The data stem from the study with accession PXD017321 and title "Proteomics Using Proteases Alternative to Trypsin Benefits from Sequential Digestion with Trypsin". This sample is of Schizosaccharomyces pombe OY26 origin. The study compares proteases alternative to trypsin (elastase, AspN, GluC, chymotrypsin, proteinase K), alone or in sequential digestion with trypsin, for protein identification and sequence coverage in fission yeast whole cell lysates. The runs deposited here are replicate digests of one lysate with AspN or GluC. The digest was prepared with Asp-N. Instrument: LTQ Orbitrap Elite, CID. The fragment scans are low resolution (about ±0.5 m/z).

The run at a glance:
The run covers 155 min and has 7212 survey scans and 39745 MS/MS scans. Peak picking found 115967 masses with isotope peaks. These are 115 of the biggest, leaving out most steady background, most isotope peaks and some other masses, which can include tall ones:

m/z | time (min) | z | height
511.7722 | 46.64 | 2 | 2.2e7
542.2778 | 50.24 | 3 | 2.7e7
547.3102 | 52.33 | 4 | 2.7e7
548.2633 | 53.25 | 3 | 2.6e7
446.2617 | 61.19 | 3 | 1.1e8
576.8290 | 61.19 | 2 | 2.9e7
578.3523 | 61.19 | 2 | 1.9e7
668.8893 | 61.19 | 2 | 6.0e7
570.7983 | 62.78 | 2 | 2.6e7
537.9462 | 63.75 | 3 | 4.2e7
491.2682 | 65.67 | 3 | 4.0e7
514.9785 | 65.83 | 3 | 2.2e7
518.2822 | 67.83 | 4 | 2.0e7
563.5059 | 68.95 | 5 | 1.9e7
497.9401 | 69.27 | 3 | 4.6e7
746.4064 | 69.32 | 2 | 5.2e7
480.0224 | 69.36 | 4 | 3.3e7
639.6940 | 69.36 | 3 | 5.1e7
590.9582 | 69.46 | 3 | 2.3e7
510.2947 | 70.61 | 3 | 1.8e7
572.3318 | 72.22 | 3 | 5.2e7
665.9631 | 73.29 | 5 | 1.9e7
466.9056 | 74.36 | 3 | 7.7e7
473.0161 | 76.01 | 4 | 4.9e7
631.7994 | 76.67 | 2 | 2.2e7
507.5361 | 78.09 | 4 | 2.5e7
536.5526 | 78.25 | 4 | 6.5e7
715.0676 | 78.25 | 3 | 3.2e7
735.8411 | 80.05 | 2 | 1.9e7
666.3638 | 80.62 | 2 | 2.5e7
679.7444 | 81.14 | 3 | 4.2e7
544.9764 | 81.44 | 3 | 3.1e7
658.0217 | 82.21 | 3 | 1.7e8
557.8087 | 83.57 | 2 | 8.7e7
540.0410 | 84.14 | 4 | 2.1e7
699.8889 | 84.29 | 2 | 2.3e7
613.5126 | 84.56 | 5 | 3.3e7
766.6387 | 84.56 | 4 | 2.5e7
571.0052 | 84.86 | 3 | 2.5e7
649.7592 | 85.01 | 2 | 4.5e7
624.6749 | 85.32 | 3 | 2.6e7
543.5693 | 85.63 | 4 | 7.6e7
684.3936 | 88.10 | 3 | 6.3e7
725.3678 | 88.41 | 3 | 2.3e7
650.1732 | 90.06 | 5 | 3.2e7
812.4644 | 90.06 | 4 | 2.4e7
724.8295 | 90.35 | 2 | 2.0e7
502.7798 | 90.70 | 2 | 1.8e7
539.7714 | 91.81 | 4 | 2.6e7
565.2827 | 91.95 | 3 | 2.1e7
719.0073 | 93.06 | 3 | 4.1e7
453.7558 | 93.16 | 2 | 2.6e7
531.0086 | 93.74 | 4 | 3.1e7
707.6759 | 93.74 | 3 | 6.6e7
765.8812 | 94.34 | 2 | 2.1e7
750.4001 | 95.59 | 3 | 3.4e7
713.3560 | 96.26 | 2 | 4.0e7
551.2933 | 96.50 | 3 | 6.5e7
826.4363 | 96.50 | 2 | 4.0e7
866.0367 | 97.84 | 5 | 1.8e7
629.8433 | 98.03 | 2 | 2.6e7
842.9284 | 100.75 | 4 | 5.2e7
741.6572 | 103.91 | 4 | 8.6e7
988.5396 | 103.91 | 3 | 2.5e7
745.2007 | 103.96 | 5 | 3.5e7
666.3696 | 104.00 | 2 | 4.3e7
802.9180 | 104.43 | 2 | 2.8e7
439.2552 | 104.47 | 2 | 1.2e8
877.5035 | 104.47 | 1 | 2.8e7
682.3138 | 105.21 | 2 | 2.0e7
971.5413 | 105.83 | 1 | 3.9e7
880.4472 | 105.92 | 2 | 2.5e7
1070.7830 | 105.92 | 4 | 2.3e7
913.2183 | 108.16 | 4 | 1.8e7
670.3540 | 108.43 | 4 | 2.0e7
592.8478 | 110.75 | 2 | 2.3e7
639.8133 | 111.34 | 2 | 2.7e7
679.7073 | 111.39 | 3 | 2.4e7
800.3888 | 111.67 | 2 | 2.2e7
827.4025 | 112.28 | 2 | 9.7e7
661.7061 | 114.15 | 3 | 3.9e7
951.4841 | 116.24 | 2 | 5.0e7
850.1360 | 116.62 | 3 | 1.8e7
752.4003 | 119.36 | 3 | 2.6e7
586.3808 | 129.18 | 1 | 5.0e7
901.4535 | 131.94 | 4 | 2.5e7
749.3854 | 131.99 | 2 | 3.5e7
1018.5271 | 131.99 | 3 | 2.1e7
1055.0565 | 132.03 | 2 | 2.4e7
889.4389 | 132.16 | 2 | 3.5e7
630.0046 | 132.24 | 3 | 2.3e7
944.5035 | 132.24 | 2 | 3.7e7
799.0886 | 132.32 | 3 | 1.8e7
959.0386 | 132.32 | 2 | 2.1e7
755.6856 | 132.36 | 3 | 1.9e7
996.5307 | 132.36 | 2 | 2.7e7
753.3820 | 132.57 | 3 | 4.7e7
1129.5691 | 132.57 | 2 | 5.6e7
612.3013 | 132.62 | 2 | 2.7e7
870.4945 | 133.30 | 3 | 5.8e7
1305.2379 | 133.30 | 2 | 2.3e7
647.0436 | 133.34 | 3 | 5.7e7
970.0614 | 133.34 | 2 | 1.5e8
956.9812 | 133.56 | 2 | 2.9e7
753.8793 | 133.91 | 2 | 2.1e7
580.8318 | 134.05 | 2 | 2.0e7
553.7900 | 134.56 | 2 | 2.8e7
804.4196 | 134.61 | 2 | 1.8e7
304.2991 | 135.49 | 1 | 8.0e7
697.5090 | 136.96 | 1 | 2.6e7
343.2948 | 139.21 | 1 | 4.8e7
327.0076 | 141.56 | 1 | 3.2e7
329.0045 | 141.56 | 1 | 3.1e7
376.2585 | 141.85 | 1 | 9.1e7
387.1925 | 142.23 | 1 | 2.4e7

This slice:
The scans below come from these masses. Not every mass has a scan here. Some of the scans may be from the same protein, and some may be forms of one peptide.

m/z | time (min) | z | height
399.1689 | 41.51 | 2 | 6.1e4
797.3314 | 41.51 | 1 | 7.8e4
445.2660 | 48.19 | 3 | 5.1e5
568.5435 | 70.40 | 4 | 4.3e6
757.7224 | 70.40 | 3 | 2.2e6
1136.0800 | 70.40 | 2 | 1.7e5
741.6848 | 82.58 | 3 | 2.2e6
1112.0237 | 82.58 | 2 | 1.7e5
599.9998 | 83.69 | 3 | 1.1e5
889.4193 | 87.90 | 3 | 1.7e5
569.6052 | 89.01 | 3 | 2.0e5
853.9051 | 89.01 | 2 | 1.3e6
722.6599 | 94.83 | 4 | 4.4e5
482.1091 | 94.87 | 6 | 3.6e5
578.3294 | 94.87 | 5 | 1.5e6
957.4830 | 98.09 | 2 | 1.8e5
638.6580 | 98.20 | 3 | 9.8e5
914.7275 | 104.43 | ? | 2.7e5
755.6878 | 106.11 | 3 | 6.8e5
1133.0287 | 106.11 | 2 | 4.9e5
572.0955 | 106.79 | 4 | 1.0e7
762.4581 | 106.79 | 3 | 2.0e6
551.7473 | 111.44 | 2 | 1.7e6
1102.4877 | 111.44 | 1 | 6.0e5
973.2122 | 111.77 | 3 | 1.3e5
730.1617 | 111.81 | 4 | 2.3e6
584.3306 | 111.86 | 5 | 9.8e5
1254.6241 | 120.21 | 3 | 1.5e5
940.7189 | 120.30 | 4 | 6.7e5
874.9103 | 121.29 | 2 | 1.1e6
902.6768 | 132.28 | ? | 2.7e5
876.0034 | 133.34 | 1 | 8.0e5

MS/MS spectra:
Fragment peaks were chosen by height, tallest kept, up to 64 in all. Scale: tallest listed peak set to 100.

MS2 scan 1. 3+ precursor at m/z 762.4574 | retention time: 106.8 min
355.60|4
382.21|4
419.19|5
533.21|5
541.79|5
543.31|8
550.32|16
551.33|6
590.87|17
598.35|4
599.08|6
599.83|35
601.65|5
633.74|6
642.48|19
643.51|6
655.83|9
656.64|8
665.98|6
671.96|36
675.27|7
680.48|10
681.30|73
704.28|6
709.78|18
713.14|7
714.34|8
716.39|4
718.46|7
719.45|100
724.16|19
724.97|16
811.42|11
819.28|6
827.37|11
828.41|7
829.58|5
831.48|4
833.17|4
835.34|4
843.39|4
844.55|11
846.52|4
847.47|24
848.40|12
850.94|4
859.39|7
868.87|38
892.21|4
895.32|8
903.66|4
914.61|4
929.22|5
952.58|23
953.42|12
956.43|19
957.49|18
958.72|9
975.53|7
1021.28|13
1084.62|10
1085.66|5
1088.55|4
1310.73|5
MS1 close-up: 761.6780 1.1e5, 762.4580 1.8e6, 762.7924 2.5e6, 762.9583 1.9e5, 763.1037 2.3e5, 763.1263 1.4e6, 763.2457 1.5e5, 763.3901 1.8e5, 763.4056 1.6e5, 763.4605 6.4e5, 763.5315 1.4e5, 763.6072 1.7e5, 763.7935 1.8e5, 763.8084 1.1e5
Likeliest peptide: DLRSEILEKIIKPTVPAHLL
How sure: confident
Marked peaks:
681.30 b18(3+)
868.87 b15(2+)
599.83 b10(2+)
847.47 y8
952.58 b17(2+)
956.43 b8
724.16 y19(3+)
550.32 y5
1021.28 b18(2+)
848.40 y8 M+1
827.37 b7
1084.62 b9
655.83 b11(2+)
714.34 b6
828.41 b7 M+1
975.53 y9
551.33 y5 M+1
1310.73 b11
382.21 y3
1088.55 y10

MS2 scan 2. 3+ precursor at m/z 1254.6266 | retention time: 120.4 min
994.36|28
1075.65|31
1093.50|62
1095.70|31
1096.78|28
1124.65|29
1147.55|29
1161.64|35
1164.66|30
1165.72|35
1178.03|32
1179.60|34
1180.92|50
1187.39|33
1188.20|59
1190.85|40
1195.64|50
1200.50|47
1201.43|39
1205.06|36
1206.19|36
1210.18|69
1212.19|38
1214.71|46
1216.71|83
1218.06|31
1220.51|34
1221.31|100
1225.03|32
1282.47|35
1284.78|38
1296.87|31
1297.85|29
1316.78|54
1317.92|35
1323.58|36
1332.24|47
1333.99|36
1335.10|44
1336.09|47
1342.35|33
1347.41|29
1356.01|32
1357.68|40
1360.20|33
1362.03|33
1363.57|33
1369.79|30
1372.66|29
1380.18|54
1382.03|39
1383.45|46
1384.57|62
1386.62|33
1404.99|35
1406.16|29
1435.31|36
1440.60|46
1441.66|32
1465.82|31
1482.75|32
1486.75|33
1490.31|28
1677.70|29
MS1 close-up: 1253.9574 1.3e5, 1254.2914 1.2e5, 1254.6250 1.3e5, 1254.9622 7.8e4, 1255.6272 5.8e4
Likeliest peptide: DYKTC[Carbamidomethyl]NVLVAIEQQSPDIAQGLHYEKALEELGAG picked at isotope +2
How sure: probable
Marked peaks:
1093.50 b9
1316.78 y12
1440.60 y27(2+)
1317.92 y12 M+1
1179.60 y11
1486.75 y14
1164.66 b10
1677.70 y31(2+)
1372.66 b24(2+)
1147.55 b10-NH3
994.36 b8

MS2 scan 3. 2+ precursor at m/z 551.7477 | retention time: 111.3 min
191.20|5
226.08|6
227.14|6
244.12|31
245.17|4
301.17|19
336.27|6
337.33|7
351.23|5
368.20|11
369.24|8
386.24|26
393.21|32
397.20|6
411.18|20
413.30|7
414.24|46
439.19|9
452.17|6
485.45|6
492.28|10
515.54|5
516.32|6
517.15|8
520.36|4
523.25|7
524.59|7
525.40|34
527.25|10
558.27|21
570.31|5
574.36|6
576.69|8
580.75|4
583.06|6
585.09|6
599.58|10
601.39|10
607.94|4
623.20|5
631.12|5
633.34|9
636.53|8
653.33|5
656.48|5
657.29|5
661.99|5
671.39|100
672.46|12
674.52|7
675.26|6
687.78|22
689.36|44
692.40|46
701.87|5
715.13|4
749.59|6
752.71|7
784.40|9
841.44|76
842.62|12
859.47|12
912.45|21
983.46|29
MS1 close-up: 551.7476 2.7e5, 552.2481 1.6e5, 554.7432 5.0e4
Likeliest peptide: DQGIMFGYAT
How sure: confident
Marked peaks:
414.24 b4
692.40 b6
689.36 y6
393.21 y4-H2O
244.12 b2
983.46 b9
386.24 a4
558.27 y5
912.45 b8
411.18 y4
301.17 b3
859.47 y8
527.25 b5-H2O
784.40 y7-H2O
675.26 b6-NH3
227.14 b2-NH3
397.20 b4-NH3
336.27 y3-H2O
226.08 b2-H2O
191.20 y2

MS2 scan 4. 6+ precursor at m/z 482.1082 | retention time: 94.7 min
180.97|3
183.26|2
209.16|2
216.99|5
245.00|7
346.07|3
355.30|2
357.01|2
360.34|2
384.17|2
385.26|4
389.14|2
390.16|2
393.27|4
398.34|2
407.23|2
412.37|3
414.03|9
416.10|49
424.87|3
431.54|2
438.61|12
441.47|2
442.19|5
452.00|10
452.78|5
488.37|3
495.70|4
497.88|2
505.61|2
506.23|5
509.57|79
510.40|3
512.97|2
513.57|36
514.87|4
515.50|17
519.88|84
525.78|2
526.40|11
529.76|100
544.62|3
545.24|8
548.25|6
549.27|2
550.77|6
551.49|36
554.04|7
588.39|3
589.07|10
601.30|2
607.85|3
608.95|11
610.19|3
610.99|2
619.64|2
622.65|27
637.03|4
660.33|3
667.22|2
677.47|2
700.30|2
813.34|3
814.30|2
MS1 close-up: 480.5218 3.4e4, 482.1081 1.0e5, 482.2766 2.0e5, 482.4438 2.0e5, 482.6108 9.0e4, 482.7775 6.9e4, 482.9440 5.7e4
Likeliest peptide: DETPEKLPLTILLAHKLNAAMSVARR
How sure: confident
Marked peaks:
513.57 y14(3+)
622.65 y17(3+)
608.95 y11(2+)
589.07 y16(3+)
245.00 b2
216.99 a2
385.26 y3-NH3
346.07 b3
813.34 b7
588.39 y5
700.30 b6

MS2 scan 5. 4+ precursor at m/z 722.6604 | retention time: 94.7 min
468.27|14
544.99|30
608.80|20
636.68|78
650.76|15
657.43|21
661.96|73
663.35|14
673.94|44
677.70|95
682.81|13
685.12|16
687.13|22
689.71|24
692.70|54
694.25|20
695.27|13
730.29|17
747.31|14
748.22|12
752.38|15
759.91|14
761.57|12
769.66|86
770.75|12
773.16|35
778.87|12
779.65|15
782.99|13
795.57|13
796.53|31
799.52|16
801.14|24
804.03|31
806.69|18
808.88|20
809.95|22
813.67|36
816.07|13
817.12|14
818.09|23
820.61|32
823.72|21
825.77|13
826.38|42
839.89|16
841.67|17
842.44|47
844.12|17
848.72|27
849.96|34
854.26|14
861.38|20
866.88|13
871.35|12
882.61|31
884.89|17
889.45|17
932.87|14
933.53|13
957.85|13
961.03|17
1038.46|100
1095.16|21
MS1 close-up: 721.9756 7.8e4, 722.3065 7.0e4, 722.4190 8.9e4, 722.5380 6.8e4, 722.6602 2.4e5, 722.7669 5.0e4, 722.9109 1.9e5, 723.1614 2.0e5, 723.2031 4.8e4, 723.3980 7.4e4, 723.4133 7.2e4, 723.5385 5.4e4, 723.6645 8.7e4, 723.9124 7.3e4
Likeliest peptide: DETPEKLPLTILLAHKLNAAMSVARR
How sure: confident
Marked peaks:
1038.46 y19(2+)
769.66 y14(2+)
692.70 y19(3+)
826.38 y15(2+)
773.16 y21(3+)
882.61 y16(2+)
861.38 y8

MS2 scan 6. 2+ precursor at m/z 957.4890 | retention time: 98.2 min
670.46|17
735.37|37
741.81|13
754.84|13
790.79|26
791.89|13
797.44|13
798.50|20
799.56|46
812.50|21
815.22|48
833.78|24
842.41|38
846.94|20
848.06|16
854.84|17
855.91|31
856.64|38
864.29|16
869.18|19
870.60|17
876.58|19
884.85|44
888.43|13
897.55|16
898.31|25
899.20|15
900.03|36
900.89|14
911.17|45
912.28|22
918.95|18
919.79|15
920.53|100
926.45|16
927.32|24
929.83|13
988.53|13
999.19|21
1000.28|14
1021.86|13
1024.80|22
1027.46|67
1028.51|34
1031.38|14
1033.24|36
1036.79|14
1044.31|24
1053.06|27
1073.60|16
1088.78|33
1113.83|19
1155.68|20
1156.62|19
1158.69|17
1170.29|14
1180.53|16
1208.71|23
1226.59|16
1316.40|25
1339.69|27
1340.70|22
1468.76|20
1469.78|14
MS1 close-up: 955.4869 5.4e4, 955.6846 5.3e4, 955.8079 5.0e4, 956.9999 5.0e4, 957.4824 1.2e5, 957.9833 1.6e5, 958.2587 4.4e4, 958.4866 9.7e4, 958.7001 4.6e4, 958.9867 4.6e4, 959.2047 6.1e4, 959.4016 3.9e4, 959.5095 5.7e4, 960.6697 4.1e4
Likeliest peptide: DIAQGLHYEKALEELGAG
How sure: probable
Marked peaks:
1027.46 b9
799.56 b14(2+)
735.37 b7
900.03 y17(2+)
1028.51 b9 M+1
855.91 b15(2+)
1339.69 b12
898.31 b8
1340.70 b12 M+1
1468.76 b13
1155.68 b10
1226.59 b11
899.20 b8 M+1
1469.78 b13 M+1

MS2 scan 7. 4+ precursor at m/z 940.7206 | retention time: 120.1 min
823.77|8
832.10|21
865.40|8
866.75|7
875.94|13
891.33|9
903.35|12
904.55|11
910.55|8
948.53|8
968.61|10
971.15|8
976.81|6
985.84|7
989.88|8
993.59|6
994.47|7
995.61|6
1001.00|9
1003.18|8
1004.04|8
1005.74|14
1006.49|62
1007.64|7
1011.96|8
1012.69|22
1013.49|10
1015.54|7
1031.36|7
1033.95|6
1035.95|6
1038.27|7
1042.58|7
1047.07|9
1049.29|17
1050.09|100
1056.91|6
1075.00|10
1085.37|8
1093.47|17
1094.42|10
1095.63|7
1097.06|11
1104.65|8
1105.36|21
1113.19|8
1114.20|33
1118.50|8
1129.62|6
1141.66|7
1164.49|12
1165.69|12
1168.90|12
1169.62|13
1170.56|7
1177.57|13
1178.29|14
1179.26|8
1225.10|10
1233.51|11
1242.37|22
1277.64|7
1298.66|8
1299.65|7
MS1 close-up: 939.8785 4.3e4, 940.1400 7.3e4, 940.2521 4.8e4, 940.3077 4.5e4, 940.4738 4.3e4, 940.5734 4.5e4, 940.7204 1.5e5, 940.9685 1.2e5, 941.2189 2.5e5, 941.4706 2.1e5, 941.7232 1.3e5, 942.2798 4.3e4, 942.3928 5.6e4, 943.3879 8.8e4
Likeliest peptide: DYKTC[Carbamidomethyl]NVLVAIEQQSPDIAQGLHYEKALEELGAG
How sure: confident
Marked peaks:
1006.49 y19(2+)
1242.37 y23(2+)
832.10 b14(2+)
1093.47 b9
1177.57 y22(2+)
1164.49 b10
1094.42 b9 M+1
994.47 b8
1277.64 b11

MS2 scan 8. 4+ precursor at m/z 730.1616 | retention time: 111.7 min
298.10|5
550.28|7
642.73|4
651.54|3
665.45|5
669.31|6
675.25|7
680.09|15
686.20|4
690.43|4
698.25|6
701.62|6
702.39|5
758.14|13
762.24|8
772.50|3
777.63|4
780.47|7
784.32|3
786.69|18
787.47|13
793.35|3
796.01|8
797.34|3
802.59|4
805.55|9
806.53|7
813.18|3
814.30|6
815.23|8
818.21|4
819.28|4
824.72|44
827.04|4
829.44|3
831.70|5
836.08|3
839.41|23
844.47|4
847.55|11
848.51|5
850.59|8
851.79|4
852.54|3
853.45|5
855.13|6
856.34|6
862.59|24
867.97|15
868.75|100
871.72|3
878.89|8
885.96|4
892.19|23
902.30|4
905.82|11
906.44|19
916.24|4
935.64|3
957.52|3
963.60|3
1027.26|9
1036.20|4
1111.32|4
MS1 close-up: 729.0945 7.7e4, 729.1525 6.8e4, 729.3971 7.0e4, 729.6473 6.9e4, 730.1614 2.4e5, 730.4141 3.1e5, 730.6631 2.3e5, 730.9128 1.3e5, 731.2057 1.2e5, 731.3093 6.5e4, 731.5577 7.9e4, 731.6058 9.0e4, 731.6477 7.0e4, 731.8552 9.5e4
Against scan 1, the neutral mass is about 632.27 Da heavier. The peaks in common include that scan's y5 and y8. Shifted by that mass, divided by the ion's charge: scan 1's b18(3+) to 892.19 (b24(3+) here).
Likeliest peptide: DSISTEDLRSEILEKIIKPTVPAHLL
How sure: probable
Marked peaks:
892.19 b24(3+)
839.41 y22(3+)
786.69 y14(2+)
847.55 y8
1027.26 b18-H2O(2+)
805.55 y21(3+)
550.28 y5
848.51 y8 M+1
298.10 b3-H2O
1036.20 b18(2+)

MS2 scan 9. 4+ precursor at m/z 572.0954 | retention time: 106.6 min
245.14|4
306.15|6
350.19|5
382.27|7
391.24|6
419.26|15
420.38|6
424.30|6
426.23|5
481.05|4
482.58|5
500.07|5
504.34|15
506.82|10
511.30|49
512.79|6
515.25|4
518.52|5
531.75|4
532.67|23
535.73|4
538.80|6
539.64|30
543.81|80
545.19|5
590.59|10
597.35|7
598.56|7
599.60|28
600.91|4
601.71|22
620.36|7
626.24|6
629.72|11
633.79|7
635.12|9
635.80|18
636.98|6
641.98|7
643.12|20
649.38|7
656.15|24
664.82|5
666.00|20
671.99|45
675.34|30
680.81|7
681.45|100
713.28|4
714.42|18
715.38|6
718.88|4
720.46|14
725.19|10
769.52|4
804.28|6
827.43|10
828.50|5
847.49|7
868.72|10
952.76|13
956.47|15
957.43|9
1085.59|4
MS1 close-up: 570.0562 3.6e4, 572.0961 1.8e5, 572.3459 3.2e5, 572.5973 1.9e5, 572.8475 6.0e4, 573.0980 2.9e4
Same neutral mass as scan 1, in a different charge state and at about the same time. The peaks in common include that scan's b8, b10(2+), b11(2+), b15(2+), b17(2+), b18(3+), y3 and y8.
Likeliest peptide: DLRSEILEKIIKPTVPAHLL
How sure: confident
Marked peaks:
681.45 b18(3+)
599.60 b10(2+)
656.15 b11(2+)
601.71 y11(2+)
714.42 b6
956.47 b8
952.76 b17(2+)
868.72 b15(2+)
827.43 b7
590.59 b10-H2O(2+)
957.43 b8 M+1
382.27 y3
649.38 y6
847.49 y8
424.30 y8(2+)
715.38 b6 M+1
828.50 b7 M+1
245.14 y2
1085.59 y19(2+)

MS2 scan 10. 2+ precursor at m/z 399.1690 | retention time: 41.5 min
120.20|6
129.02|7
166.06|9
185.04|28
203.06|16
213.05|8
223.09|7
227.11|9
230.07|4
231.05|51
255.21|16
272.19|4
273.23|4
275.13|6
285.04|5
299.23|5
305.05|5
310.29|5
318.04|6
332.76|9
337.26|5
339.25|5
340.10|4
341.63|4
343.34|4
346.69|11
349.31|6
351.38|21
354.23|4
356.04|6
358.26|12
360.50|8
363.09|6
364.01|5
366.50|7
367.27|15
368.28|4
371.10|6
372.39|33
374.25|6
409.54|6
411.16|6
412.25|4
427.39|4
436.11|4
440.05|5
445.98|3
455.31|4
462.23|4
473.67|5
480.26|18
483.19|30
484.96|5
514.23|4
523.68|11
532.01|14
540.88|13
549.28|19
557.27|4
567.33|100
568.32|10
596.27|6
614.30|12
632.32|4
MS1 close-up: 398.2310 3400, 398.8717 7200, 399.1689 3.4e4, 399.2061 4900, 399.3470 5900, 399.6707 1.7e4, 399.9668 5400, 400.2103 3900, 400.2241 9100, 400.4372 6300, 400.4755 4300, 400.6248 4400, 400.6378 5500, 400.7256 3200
Likeliest peptide: DDSEKGF
How sure: confident
Marked peaks:
567.33 y5
231.05 b2
549.28 y5-H2O
480.26 y4
203.06 a2
614.30 b6-H2O
568.32 y5 M+1
332.76 y6-H2O(2+)
166.06 y1
213.05 b2-H2O
223.09 y2
318.04 b3
632.32 b6
462.23 y4-H2O
557.27 b5-H2O

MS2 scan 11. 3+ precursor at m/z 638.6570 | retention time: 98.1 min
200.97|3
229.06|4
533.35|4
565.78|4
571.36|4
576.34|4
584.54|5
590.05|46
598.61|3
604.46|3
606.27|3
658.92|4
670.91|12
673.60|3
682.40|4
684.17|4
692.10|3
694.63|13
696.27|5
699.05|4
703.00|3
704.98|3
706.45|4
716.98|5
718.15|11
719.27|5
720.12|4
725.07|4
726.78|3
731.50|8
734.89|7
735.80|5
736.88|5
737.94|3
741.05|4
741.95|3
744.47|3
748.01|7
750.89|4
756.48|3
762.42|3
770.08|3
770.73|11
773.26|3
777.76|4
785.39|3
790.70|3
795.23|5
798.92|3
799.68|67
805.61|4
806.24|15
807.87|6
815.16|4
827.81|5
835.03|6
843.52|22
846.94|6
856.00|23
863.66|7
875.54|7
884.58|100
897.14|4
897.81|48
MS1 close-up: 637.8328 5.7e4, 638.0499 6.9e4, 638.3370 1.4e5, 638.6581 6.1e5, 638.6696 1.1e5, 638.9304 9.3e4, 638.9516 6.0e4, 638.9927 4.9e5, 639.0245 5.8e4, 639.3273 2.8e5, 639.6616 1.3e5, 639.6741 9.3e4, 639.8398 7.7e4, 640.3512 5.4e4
Likeliest peptide: DIAQGLHYEKALEELGAG
How sure: probable
Marked peaks:
884.58 b16(2+)
799.68 b14(2+)
590.05 y11(2+) or b16(3+)
856.00 b15(2+)
843.52 y16(2+)
718.15 b7-NH3
719.27 b7-NH3 M+1
229.06 b2

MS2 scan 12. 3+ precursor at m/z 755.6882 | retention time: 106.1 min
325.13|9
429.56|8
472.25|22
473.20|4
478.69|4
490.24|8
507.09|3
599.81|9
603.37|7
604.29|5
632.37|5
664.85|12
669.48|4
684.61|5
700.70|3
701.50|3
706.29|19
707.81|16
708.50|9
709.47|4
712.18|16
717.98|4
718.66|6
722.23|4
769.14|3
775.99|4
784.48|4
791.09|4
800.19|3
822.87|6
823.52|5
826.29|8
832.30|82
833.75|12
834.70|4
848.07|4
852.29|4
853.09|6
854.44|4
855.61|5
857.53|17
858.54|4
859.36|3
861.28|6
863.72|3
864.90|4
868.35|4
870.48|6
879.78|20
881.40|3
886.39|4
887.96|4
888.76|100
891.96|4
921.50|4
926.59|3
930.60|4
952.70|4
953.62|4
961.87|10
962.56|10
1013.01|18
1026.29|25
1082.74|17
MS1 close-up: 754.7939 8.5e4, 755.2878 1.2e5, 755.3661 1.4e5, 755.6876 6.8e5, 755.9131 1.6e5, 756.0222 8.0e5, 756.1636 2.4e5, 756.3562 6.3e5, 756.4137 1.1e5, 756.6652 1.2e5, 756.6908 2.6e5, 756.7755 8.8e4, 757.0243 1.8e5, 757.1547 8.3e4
Likeliest peptide: [Acetyl]-AQTFLFTSESVGEGHPDKIC[Carbamidomethyl]
How sure: confident
Marked peaks:
888.76 y16(2+)
832.30 y15(2+)
472.25 b4-H2O or y13(3+)
707.81 y13(2+)
961.87 y17(2+)
325.13 b3-H2O
599.81 y11(2+)
826.29 y7
490.24 b4
603.37 b5
632.37 y5

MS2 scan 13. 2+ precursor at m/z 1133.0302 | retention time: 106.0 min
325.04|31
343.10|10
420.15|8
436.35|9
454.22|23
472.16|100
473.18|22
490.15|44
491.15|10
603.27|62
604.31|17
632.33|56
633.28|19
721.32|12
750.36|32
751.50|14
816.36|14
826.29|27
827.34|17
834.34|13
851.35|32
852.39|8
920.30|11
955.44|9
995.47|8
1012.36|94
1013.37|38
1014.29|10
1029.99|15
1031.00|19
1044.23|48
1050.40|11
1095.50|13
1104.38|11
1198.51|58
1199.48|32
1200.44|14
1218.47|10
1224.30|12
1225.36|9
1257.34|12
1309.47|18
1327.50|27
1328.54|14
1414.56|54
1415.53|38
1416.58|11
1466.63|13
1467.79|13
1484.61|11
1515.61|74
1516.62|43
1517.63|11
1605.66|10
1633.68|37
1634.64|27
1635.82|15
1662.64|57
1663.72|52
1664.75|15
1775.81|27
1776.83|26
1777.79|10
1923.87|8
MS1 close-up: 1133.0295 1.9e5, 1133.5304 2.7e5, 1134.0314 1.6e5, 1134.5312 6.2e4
Same neutral mass as scan 12, in a different charge state and at about the same time. The peaks in common include scan 12's b4, b5, y5 and y7.
Likeliest peptide: [Acetyl]-AQTFLFTSESVGEGHPDKIC[Carbamidomethyl]
How sure: confident
Marked peaks:
472.16 b4-H2O
1012.36 y9
1515.61 y14
603.27 b5
1198.51 y11
1662.64 y15
632.33 y5
1414.56 y13
1663.72 y15 M+1
1044.23 b19(2+)
490.15 b4
1516.62 y14 M+1
1013.37 y9 M+1
1415.53 y13 M+1
1633.68 b15
851.35 b7
750.36 b6
1199.48 y11 M+1
325.04 b3-H2O
1327.50 y12
826.29 y7
1634.64 b15 M+1
1775.81 y16
1776.83 y16 M+1
633.28 y5 M+1
1309.47 y12-H2O
604.31 b5 M+1
827.34 y7 M+1
1328.54 y12 M+1
751.50 b6 M+1
834.34 b7-NH3
1050.40 b9-NH3
920.30 b8-H2O
343.10 b3
1605.66 a15
491.15 b4 M+1
955.44 y8
420.15 y3
852.39 b7 M+1

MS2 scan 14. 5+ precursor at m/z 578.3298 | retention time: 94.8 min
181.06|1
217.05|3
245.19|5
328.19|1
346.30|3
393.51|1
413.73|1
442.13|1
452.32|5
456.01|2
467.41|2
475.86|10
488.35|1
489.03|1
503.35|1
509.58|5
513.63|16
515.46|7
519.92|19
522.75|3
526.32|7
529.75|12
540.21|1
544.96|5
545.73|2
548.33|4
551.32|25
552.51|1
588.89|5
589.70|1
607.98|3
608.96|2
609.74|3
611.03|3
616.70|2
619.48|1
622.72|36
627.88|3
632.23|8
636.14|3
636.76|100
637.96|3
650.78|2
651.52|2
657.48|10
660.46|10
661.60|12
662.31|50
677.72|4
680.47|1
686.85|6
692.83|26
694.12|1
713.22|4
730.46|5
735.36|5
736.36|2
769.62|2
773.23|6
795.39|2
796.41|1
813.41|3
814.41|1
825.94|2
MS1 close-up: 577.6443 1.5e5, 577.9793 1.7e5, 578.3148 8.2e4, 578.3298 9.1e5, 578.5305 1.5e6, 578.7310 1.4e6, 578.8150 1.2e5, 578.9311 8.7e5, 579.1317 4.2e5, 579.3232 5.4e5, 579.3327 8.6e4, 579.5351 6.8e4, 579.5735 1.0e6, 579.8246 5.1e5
Same neutral mass as scan 4, in a different charge state and at about the same time. The peaks in common include scan 4's b2, b3, b7, y14(3+) and y17(3+).
Likeliest peptide: DETPEKLPLTILLAHKLNAAMSVARR
How sure: confident
Marked peaks:
622.72 y17(3+)
692.83 y19(3+)
551.32 y15(3+)
513.63 y14(3+)
660.46 y18(3+)
475.86 y13(3+)
245.19 b2
813.41 b7
346.30 b3
217.05 a2
769.62 y14(2+)
814.41 b7 M+1

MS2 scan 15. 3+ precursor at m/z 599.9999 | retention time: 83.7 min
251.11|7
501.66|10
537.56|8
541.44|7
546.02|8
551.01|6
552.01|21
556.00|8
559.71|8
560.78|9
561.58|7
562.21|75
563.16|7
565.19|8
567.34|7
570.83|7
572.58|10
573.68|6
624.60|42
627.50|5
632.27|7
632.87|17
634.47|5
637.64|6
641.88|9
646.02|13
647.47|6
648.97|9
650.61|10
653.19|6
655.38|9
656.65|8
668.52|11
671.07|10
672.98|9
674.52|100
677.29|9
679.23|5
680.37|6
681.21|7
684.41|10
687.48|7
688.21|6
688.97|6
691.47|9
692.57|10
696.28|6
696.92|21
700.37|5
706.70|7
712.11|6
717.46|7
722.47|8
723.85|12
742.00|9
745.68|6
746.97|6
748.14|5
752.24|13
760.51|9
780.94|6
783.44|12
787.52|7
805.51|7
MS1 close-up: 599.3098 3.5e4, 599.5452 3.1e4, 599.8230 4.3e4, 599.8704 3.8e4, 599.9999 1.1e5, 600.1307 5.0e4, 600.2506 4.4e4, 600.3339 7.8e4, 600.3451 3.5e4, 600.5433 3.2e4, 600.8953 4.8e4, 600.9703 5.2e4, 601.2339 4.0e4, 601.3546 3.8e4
Likeliest peptide: DYQKVIRNTIKSIGY
How sure: probable
Marked peaks:
696.92 y12(2+)
632.87 y11(2+)
723.85 b12(2+)
760.51 y13(2+)
559.71 b9(2+)
567.34 y5
251.11 a2

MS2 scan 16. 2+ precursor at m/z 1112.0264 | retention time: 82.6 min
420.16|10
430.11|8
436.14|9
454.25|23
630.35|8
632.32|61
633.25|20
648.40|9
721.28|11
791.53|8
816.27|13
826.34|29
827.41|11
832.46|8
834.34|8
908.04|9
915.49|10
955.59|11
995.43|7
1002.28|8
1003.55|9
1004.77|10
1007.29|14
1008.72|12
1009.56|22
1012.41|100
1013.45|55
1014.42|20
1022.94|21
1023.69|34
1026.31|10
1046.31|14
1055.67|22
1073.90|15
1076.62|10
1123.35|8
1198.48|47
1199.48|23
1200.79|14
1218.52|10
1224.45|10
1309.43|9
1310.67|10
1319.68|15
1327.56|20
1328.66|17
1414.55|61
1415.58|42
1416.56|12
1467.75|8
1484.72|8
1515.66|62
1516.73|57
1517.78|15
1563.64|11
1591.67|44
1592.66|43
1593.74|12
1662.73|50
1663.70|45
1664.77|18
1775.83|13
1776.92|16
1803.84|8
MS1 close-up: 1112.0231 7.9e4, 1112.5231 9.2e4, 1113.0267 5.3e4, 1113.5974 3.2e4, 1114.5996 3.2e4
Against scan 13, the neutral mass is about 42.01 Da lighter. The peaks in common include scan 13's y7, y9, y11, y12, y13, y14, y15 and y16. Moved by the same mass, divided by the ion's charge: that scan's b15 to 1591.67, b19(2+) to 1022.94.
Likeliest peptide: AQTFLFTSESVGEGHPDKIC[Carbamidomethyl]
How sure: confident
Marked peaks:
1012.41 y9
1515.66 y14
1414.55 y13
632.32 y5
1516.73 y14 M+1
1013.45 y9 M+1
1662.73 y15
1198.48 y11
1663.70 y15 M+1
1591.67 b15
1592.66 b15 M+1
1415.58 y13 M+1
826.34 y7
1199.48 y11 M+1
1022.94 b19(2+)
633.25 y5 M+1
1327.56 y12
1328.66 y12 M+1
1776.92 y16 M+1
1775.83 y16
827.41 y7 M+1
1076.62 y19(2+)
420.16 y3
1003.55 y18-H2O(2+)
1803.84 b17
430.11 b4-H2O
995.43 y9-NH3

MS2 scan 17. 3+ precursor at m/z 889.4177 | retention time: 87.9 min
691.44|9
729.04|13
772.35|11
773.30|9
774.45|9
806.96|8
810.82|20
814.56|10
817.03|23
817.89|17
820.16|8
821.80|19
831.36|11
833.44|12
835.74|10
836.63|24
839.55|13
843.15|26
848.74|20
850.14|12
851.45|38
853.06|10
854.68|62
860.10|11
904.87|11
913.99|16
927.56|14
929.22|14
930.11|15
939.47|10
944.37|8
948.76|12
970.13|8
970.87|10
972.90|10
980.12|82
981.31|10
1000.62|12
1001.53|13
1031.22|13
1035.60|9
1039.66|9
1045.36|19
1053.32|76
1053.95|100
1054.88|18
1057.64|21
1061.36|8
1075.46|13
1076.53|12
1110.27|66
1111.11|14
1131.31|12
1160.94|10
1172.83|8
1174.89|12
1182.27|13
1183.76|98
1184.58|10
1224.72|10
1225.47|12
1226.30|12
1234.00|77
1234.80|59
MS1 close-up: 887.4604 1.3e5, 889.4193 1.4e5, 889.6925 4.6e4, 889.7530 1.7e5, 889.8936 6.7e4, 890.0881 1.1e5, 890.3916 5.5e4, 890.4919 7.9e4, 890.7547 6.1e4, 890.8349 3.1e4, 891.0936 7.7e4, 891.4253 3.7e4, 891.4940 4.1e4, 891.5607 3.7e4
Likeliest peptide: AQTFLFTSESVGEGHPDKIC[Carbamidomethyl]DQIS
How sure: probable
Marked peaks:
1053.95 y19(2+)
1183.76 y21(2+)
980.12 y18(2+)
1234.00 y22(2+)
1110.27 y20(2+)
854.68 b23(3+)
1075.46 y9
1224.72 b22(2+)

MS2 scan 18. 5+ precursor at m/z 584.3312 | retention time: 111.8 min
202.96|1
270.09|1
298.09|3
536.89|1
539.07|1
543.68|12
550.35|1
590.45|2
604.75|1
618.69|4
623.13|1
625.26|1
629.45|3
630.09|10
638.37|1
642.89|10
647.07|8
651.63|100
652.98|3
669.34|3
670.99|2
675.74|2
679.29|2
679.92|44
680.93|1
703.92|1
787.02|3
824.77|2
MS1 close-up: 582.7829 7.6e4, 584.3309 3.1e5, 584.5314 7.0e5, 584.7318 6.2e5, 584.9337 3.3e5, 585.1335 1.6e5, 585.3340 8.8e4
Likeliest peptide: DSISTEDLRSEILEKIIKPTVPAHLL
How sure: possible
Marked peaks:
543.68 b10-H2O(2+)
298.09 b3-H2O

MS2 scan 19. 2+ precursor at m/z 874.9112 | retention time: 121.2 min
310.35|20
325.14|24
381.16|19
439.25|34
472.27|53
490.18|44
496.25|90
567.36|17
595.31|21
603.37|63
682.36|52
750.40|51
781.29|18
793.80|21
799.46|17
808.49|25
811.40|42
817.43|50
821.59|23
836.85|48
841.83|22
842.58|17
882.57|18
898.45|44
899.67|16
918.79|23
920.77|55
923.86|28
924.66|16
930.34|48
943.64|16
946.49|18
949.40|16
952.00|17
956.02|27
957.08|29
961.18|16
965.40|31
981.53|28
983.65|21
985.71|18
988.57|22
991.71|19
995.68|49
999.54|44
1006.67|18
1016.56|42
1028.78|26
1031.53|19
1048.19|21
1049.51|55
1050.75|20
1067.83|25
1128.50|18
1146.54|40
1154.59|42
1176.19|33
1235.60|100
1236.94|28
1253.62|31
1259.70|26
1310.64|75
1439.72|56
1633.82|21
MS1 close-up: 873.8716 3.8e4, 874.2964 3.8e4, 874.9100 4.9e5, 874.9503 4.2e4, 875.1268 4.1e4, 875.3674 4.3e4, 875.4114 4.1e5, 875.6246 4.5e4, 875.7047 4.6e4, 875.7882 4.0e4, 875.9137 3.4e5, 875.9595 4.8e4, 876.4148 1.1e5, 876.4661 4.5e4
Against scan 12, this peptide measures about 516.23 Da lighter. The peaks in common include that scan's b4 and b5. Shifted by that mass: that scan's y7 to 310.35 (y3 here).
Likeliest peptide: [Acetyl]-AQTFLFTSESVGEGHP
How sure: confident
Marked peaks:
1235.60 b11-H2O
496.25 y5
1310.64 b12
603.37 b5
1439.72 b13
1049.51 b9-H2O
472.27 b4-H2O
682.36 y7
750.40 b6
817.43 b15(2+)
999.54 y10
490.18 b4
898.45 y9
1154.59 b10
811.40 y8
1146.54 y11
439.25 y4
1253.62 b11
981.53 y10-H2O
1259.70 y12
325.14 b3-H2O
595.31 y6
1633.82 b15
310.35 y3
1128.50 y11-H2O

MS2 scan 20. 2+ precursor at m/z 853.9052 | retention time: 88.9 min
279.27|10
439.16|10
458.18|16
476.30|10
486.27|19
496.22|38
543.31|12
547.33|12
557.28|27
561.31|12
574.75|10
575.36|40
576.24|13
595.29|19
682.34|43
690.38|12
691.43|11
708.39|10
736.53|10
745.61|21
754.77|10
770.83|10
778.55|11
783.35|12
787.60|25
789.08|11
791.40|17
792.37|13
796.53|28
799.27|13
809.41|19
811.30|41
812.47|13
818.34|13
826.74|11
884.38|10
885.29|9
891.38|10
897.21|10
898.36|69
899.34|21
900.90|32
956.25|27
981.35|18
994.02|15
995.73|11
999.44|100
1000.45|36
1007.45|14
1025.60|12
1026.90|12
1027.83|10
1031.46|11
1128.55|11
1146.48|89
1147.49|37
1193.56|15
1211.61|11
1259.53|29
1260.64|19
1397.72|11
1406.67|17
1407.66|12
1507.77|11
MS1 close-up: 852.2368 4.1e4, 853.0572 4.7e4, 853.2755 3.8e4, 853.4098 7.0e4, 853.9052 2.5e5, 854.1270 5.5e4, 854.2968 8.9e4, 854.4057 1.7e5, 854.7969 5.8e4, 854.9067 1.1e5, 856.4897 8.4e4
Against scan 19, this peptide measures about 42.01 Da lighter. Shared peaks include scan 19's y5, y6, y7, y8, y9, y10, y11 and y12. Moved by the same mass, divided by the ion's charge: that scan's b5 to 561.31, b6 to 708.39, b11 to 1211.61, b13 to 1397.72, b15(2+) to 796.53.
Likeliest peptide: AQTFLFTSESVGEGHP
How sure: confident
Marked peaks:
999.44 y10
1146.48 y11
898.36 y9
682.34 y7
811.30 y8
496.22 y5
1147.49 y11 M+1
1000.45 y10 M+1
1259.53 y12
796.53 b15(2+)
899.34 y9 M+1
595.29 y6
809.41 b7
1260.64 y12 M+1
1406.67 y13
791.40 b7-H2O
1193.56 b11-H2O
1007.45 b9-H2O
812.47 y8 M+1
818.34 y15(2+)
561.31 b5
543.31 b5-H2O
690.38 b6-H2O
1025.60 b9
1407.66 y13 M+1
1507.77 y14
1211.61 b11
1397.72 b13
708.39 b6
439.16 y4

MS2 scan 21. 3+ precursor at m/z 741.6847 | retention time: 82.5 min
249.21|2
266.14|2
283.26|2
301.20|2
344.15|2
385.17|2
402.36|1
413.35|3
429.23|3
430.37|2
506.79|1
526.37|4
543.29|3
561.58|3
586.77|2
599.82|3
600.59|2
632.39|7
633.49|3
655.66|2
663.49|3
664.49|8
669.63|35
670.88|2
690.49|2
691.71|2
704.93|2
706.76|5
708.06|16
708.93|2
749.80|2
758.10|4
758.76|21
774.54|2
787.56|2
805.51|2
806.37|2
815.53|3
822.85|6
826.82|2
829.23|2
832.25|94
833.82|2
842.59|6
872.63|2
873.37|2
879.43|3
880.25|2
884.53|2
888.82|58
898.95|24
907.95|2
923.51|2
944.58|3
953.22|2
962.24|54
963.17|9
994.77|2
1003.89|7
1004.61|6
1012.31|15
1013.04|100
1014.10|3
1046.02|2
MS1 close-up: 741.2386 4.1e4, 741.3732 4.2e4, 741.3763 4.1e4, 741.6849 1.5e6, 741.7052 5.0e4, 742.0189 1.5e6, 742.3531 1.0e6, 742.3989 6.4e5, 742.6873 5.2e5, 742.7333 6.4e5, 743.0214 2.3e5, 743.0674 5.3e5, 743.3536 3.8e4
Against scan 12, the neutral mass is about 42.01 Da lighter. The peaks in common include that scan's y5, y11(2+), y15(2+), y16(2+) and y17(2+).
Likeliest peptide: AQTFLFTSESVGEGHPDKIC[Carbamidomethyl]
How sure: confident
Marked peaks:
832.25 y15(2+)
888.82 y16(2+)
962.24 y17(2+)
758.76 y14(2+)
708.06 y13(2+) or b6
1012.31 y9
664.49 y12(2+)
632.39 y5
599.82 y11(2+)
633.49 y5 M+1
385.17 y6(2+)

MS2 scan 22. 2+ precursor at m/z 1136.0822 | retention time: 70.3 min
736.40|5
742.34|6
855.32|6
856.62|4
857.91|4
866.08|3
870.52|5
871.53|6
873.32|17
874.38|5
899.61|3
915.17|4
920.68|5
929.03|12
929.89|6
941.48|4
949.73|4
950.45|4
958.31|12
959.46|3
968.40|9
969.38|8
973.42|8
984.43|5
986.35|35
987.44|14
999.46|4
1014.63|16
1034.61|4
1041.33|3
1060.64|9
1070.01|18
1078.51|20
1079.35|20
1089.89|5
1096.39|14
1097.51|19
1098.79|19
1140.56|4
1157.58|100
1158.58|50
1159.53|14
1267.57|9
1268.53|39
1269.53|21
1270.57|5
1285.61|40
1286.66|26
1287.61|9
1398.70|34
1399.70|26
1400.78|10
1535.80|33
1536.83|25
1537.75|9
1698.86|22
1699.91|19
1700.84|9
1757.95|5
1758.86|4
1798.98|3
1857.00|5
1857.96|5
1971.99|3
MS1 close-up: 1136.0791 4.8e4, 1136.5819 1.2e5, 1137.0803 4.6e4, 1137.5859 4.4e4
Likeliest peptide: DEKTVYHIQPSGRFVVGGPQG
How sure: confident
Marked peaks:
1157.58 y12
1158.58 y12 M+1
1285.61 y13
986.35 b8
1398.70 y14
1535.80 y15
1399.70 y14 M+1
1286.66 y13 M+1
1536.83 y15 M+1
1698.86 y16
1078.51 y20(2+)
1699.91 y16 M+1
1098.79 b20(2+)
1097.51 b9-NH3
873.32 b7
1096.39 b9-H2O
987.44 b8 M+1
929.03 b16(2+)
968.40 b8-H2O
1267.57 y13-H2O
1060.64 y11
973.42 y10
855.32 b7-H2O
742.34 y8-H2O
1757.95 b15
874.38 b7 M+1
1857.00 b16
1857.96 b16 M+1
736.40 b6
1140.56 y12-NH3
1758.86 b15 M+1

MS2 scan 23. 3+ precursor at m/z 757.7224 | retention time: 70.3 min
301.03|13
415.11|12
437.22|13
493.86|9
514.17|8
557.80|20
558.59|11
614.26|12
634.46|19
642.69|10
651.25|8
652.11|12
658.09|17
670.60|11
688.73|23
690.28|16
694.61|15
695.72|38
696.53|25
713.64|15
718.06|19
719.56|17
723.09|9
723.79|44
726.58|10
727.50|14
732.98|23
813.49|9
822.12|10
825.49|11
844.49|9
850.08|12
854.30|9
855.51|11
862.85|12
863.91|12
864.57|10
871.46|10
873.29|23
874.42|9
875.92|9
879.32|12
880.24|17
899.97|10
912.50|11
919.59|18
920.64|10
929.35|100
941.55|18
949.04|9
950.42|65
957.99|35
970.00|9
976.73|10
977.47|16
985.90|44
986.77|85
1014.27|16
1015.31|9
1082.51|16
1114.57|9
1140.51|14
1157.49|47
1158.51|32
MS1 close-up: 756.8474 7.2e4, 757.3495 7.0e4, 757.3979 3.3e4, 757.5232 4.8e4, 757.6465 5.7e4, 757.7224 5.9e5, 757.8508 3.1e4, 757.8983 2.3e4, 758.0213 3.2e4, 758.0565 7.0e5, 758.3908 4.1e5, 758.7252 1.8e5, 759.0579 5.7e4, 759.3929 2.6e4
Same neutral mass as scan 22, in a different charge state and at about the same time. Recurring here: scan 22's b7, b16(2+) and y12.
Likeliest peptide: DEKTVYHIQPSGRFVVGGPQG
How sure: confident
Marked peaks:
929.35 b16(2+)
950.42 y18(2+)
1157.49 y12
985.90 b18(2+)
957.99 b17(2+)
1158.51 y12 M+1
873.29 b7
557.80 b9(2+)
1014.27 y19(2+)
437.22 b7(2+)
301.03 y3
879.32 b15(2+)
415.11 y5
850.08 y16(2+)
493.86 b8(2+)
874.42 b7 M+1
1114.57 b9
514.17 y6

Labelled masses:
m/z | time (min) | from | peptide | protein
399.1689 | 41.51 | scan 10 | DDSEKGF | sam1
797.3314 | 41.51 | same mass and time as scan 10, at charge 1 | DDSEKGF | sam1
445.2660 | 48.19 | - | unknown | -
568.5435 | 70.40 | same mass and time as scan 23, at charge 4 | DEKTVYHIQPSGRFVVGGPQG | sam1
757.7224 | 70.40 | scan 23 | DEKTVYHIQPSGRFVVGGPQG | sam1
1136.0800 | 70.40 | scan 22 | DEKTVYHIQPSGRFVVGGPQG | sam1
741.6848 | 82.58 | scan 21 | AQTFLFTSESVGEGHPDKIC[Carbamidomethyl] | sam1
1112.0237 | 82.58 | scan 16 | AQTFLFTSESVGEGHPDKIC[Carbamidomethyl] | sam1
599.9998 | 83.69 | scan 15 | DYQKVIRNTIKSIGY | sam1
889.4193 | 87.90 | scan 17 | AQTFLFTSESVGEGHPDKIC[Carbamidomethyl]DQIS | sam1
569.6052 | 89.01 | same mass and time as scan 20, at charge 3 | AQTFLFTSESVGEGHP | sam1
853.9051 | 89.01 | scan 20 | AQTFLFTSESVGEGHP | sam1
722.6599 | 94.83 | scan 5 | DETPEKLPLTILLAHKLNAAMSVARR | sam1
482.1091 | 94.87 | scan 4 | DETPEKLPLTILLAHKLNAAMSVARR | sam1
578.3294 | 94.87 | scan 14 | DETPEKLPLTILLAHKLNAAMSVARR | sam1
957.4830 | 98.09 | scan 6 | DIAQGLHYEKALEELGAG | sam1
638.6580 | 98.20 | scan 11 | DIAQGLHYEKALEELGAG | sam1
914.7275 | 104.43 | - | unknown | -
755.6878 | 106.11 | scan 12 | [Acetyl]-AQTFLFTSESVGEGHPDKIC[Carbamidomethyl] | sam1
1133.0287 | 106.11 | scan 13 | [Acetyl]-AQTFLFTSESVGEGHPDKIC[Carbamidomethyl] | sam1
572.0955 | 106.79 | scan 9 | DLRSEILEKIIKPTVPAHLL | sam1
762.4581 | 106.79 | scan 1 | DLRSEILEKIIKPTVPAHLL | sam1
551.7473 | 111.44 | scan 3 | DQGIMFGYAT | sam1
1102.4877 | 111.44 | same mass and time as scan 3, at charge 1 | DQGIMFGYAT | sam1
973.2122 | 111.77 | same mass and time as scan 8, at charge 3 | DSISTEDLRSEILEKIIKPTVPAHLL | sam1
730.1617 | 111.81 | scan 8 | DSISTEDLRSEILEKIIKPTVPAHLL | sam1
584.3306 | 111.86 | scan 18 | DSISTEDLRSEILEKIIKPTVPAHLL (uncertain) | sam1, if the peptide is right
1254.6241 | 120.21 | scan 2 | DYKTC[Carbamidomethyl]NVLVAIEQQSPDIAQGLHYEKALEELGAG picked at isotope +2 | sam1
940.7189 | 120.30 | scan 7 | DYKTC[Carbamidomethyl]NVLVAIEQQSPDIAQGLHYEKALEELGAG | sam1
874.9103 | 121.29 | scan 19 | [Acetyl]-AQTFLFTSESVGEGHP | sam1
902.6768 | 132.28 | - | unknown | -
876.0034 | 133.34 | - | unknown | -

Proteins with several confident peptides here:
- Scans 1, 2, 3, 4, 5, 6, 7, 8, 9, 10, 11, 12, 13, 14, 15, 16, 17, 19, 20, 21, 22 and 23: 12 peptides of S-adenosylmethionine synthase (sam1, O60198). These scans cover residues 2-25, 65-156 and 198-244 of its 382 residues. Scan 18 may belong here too.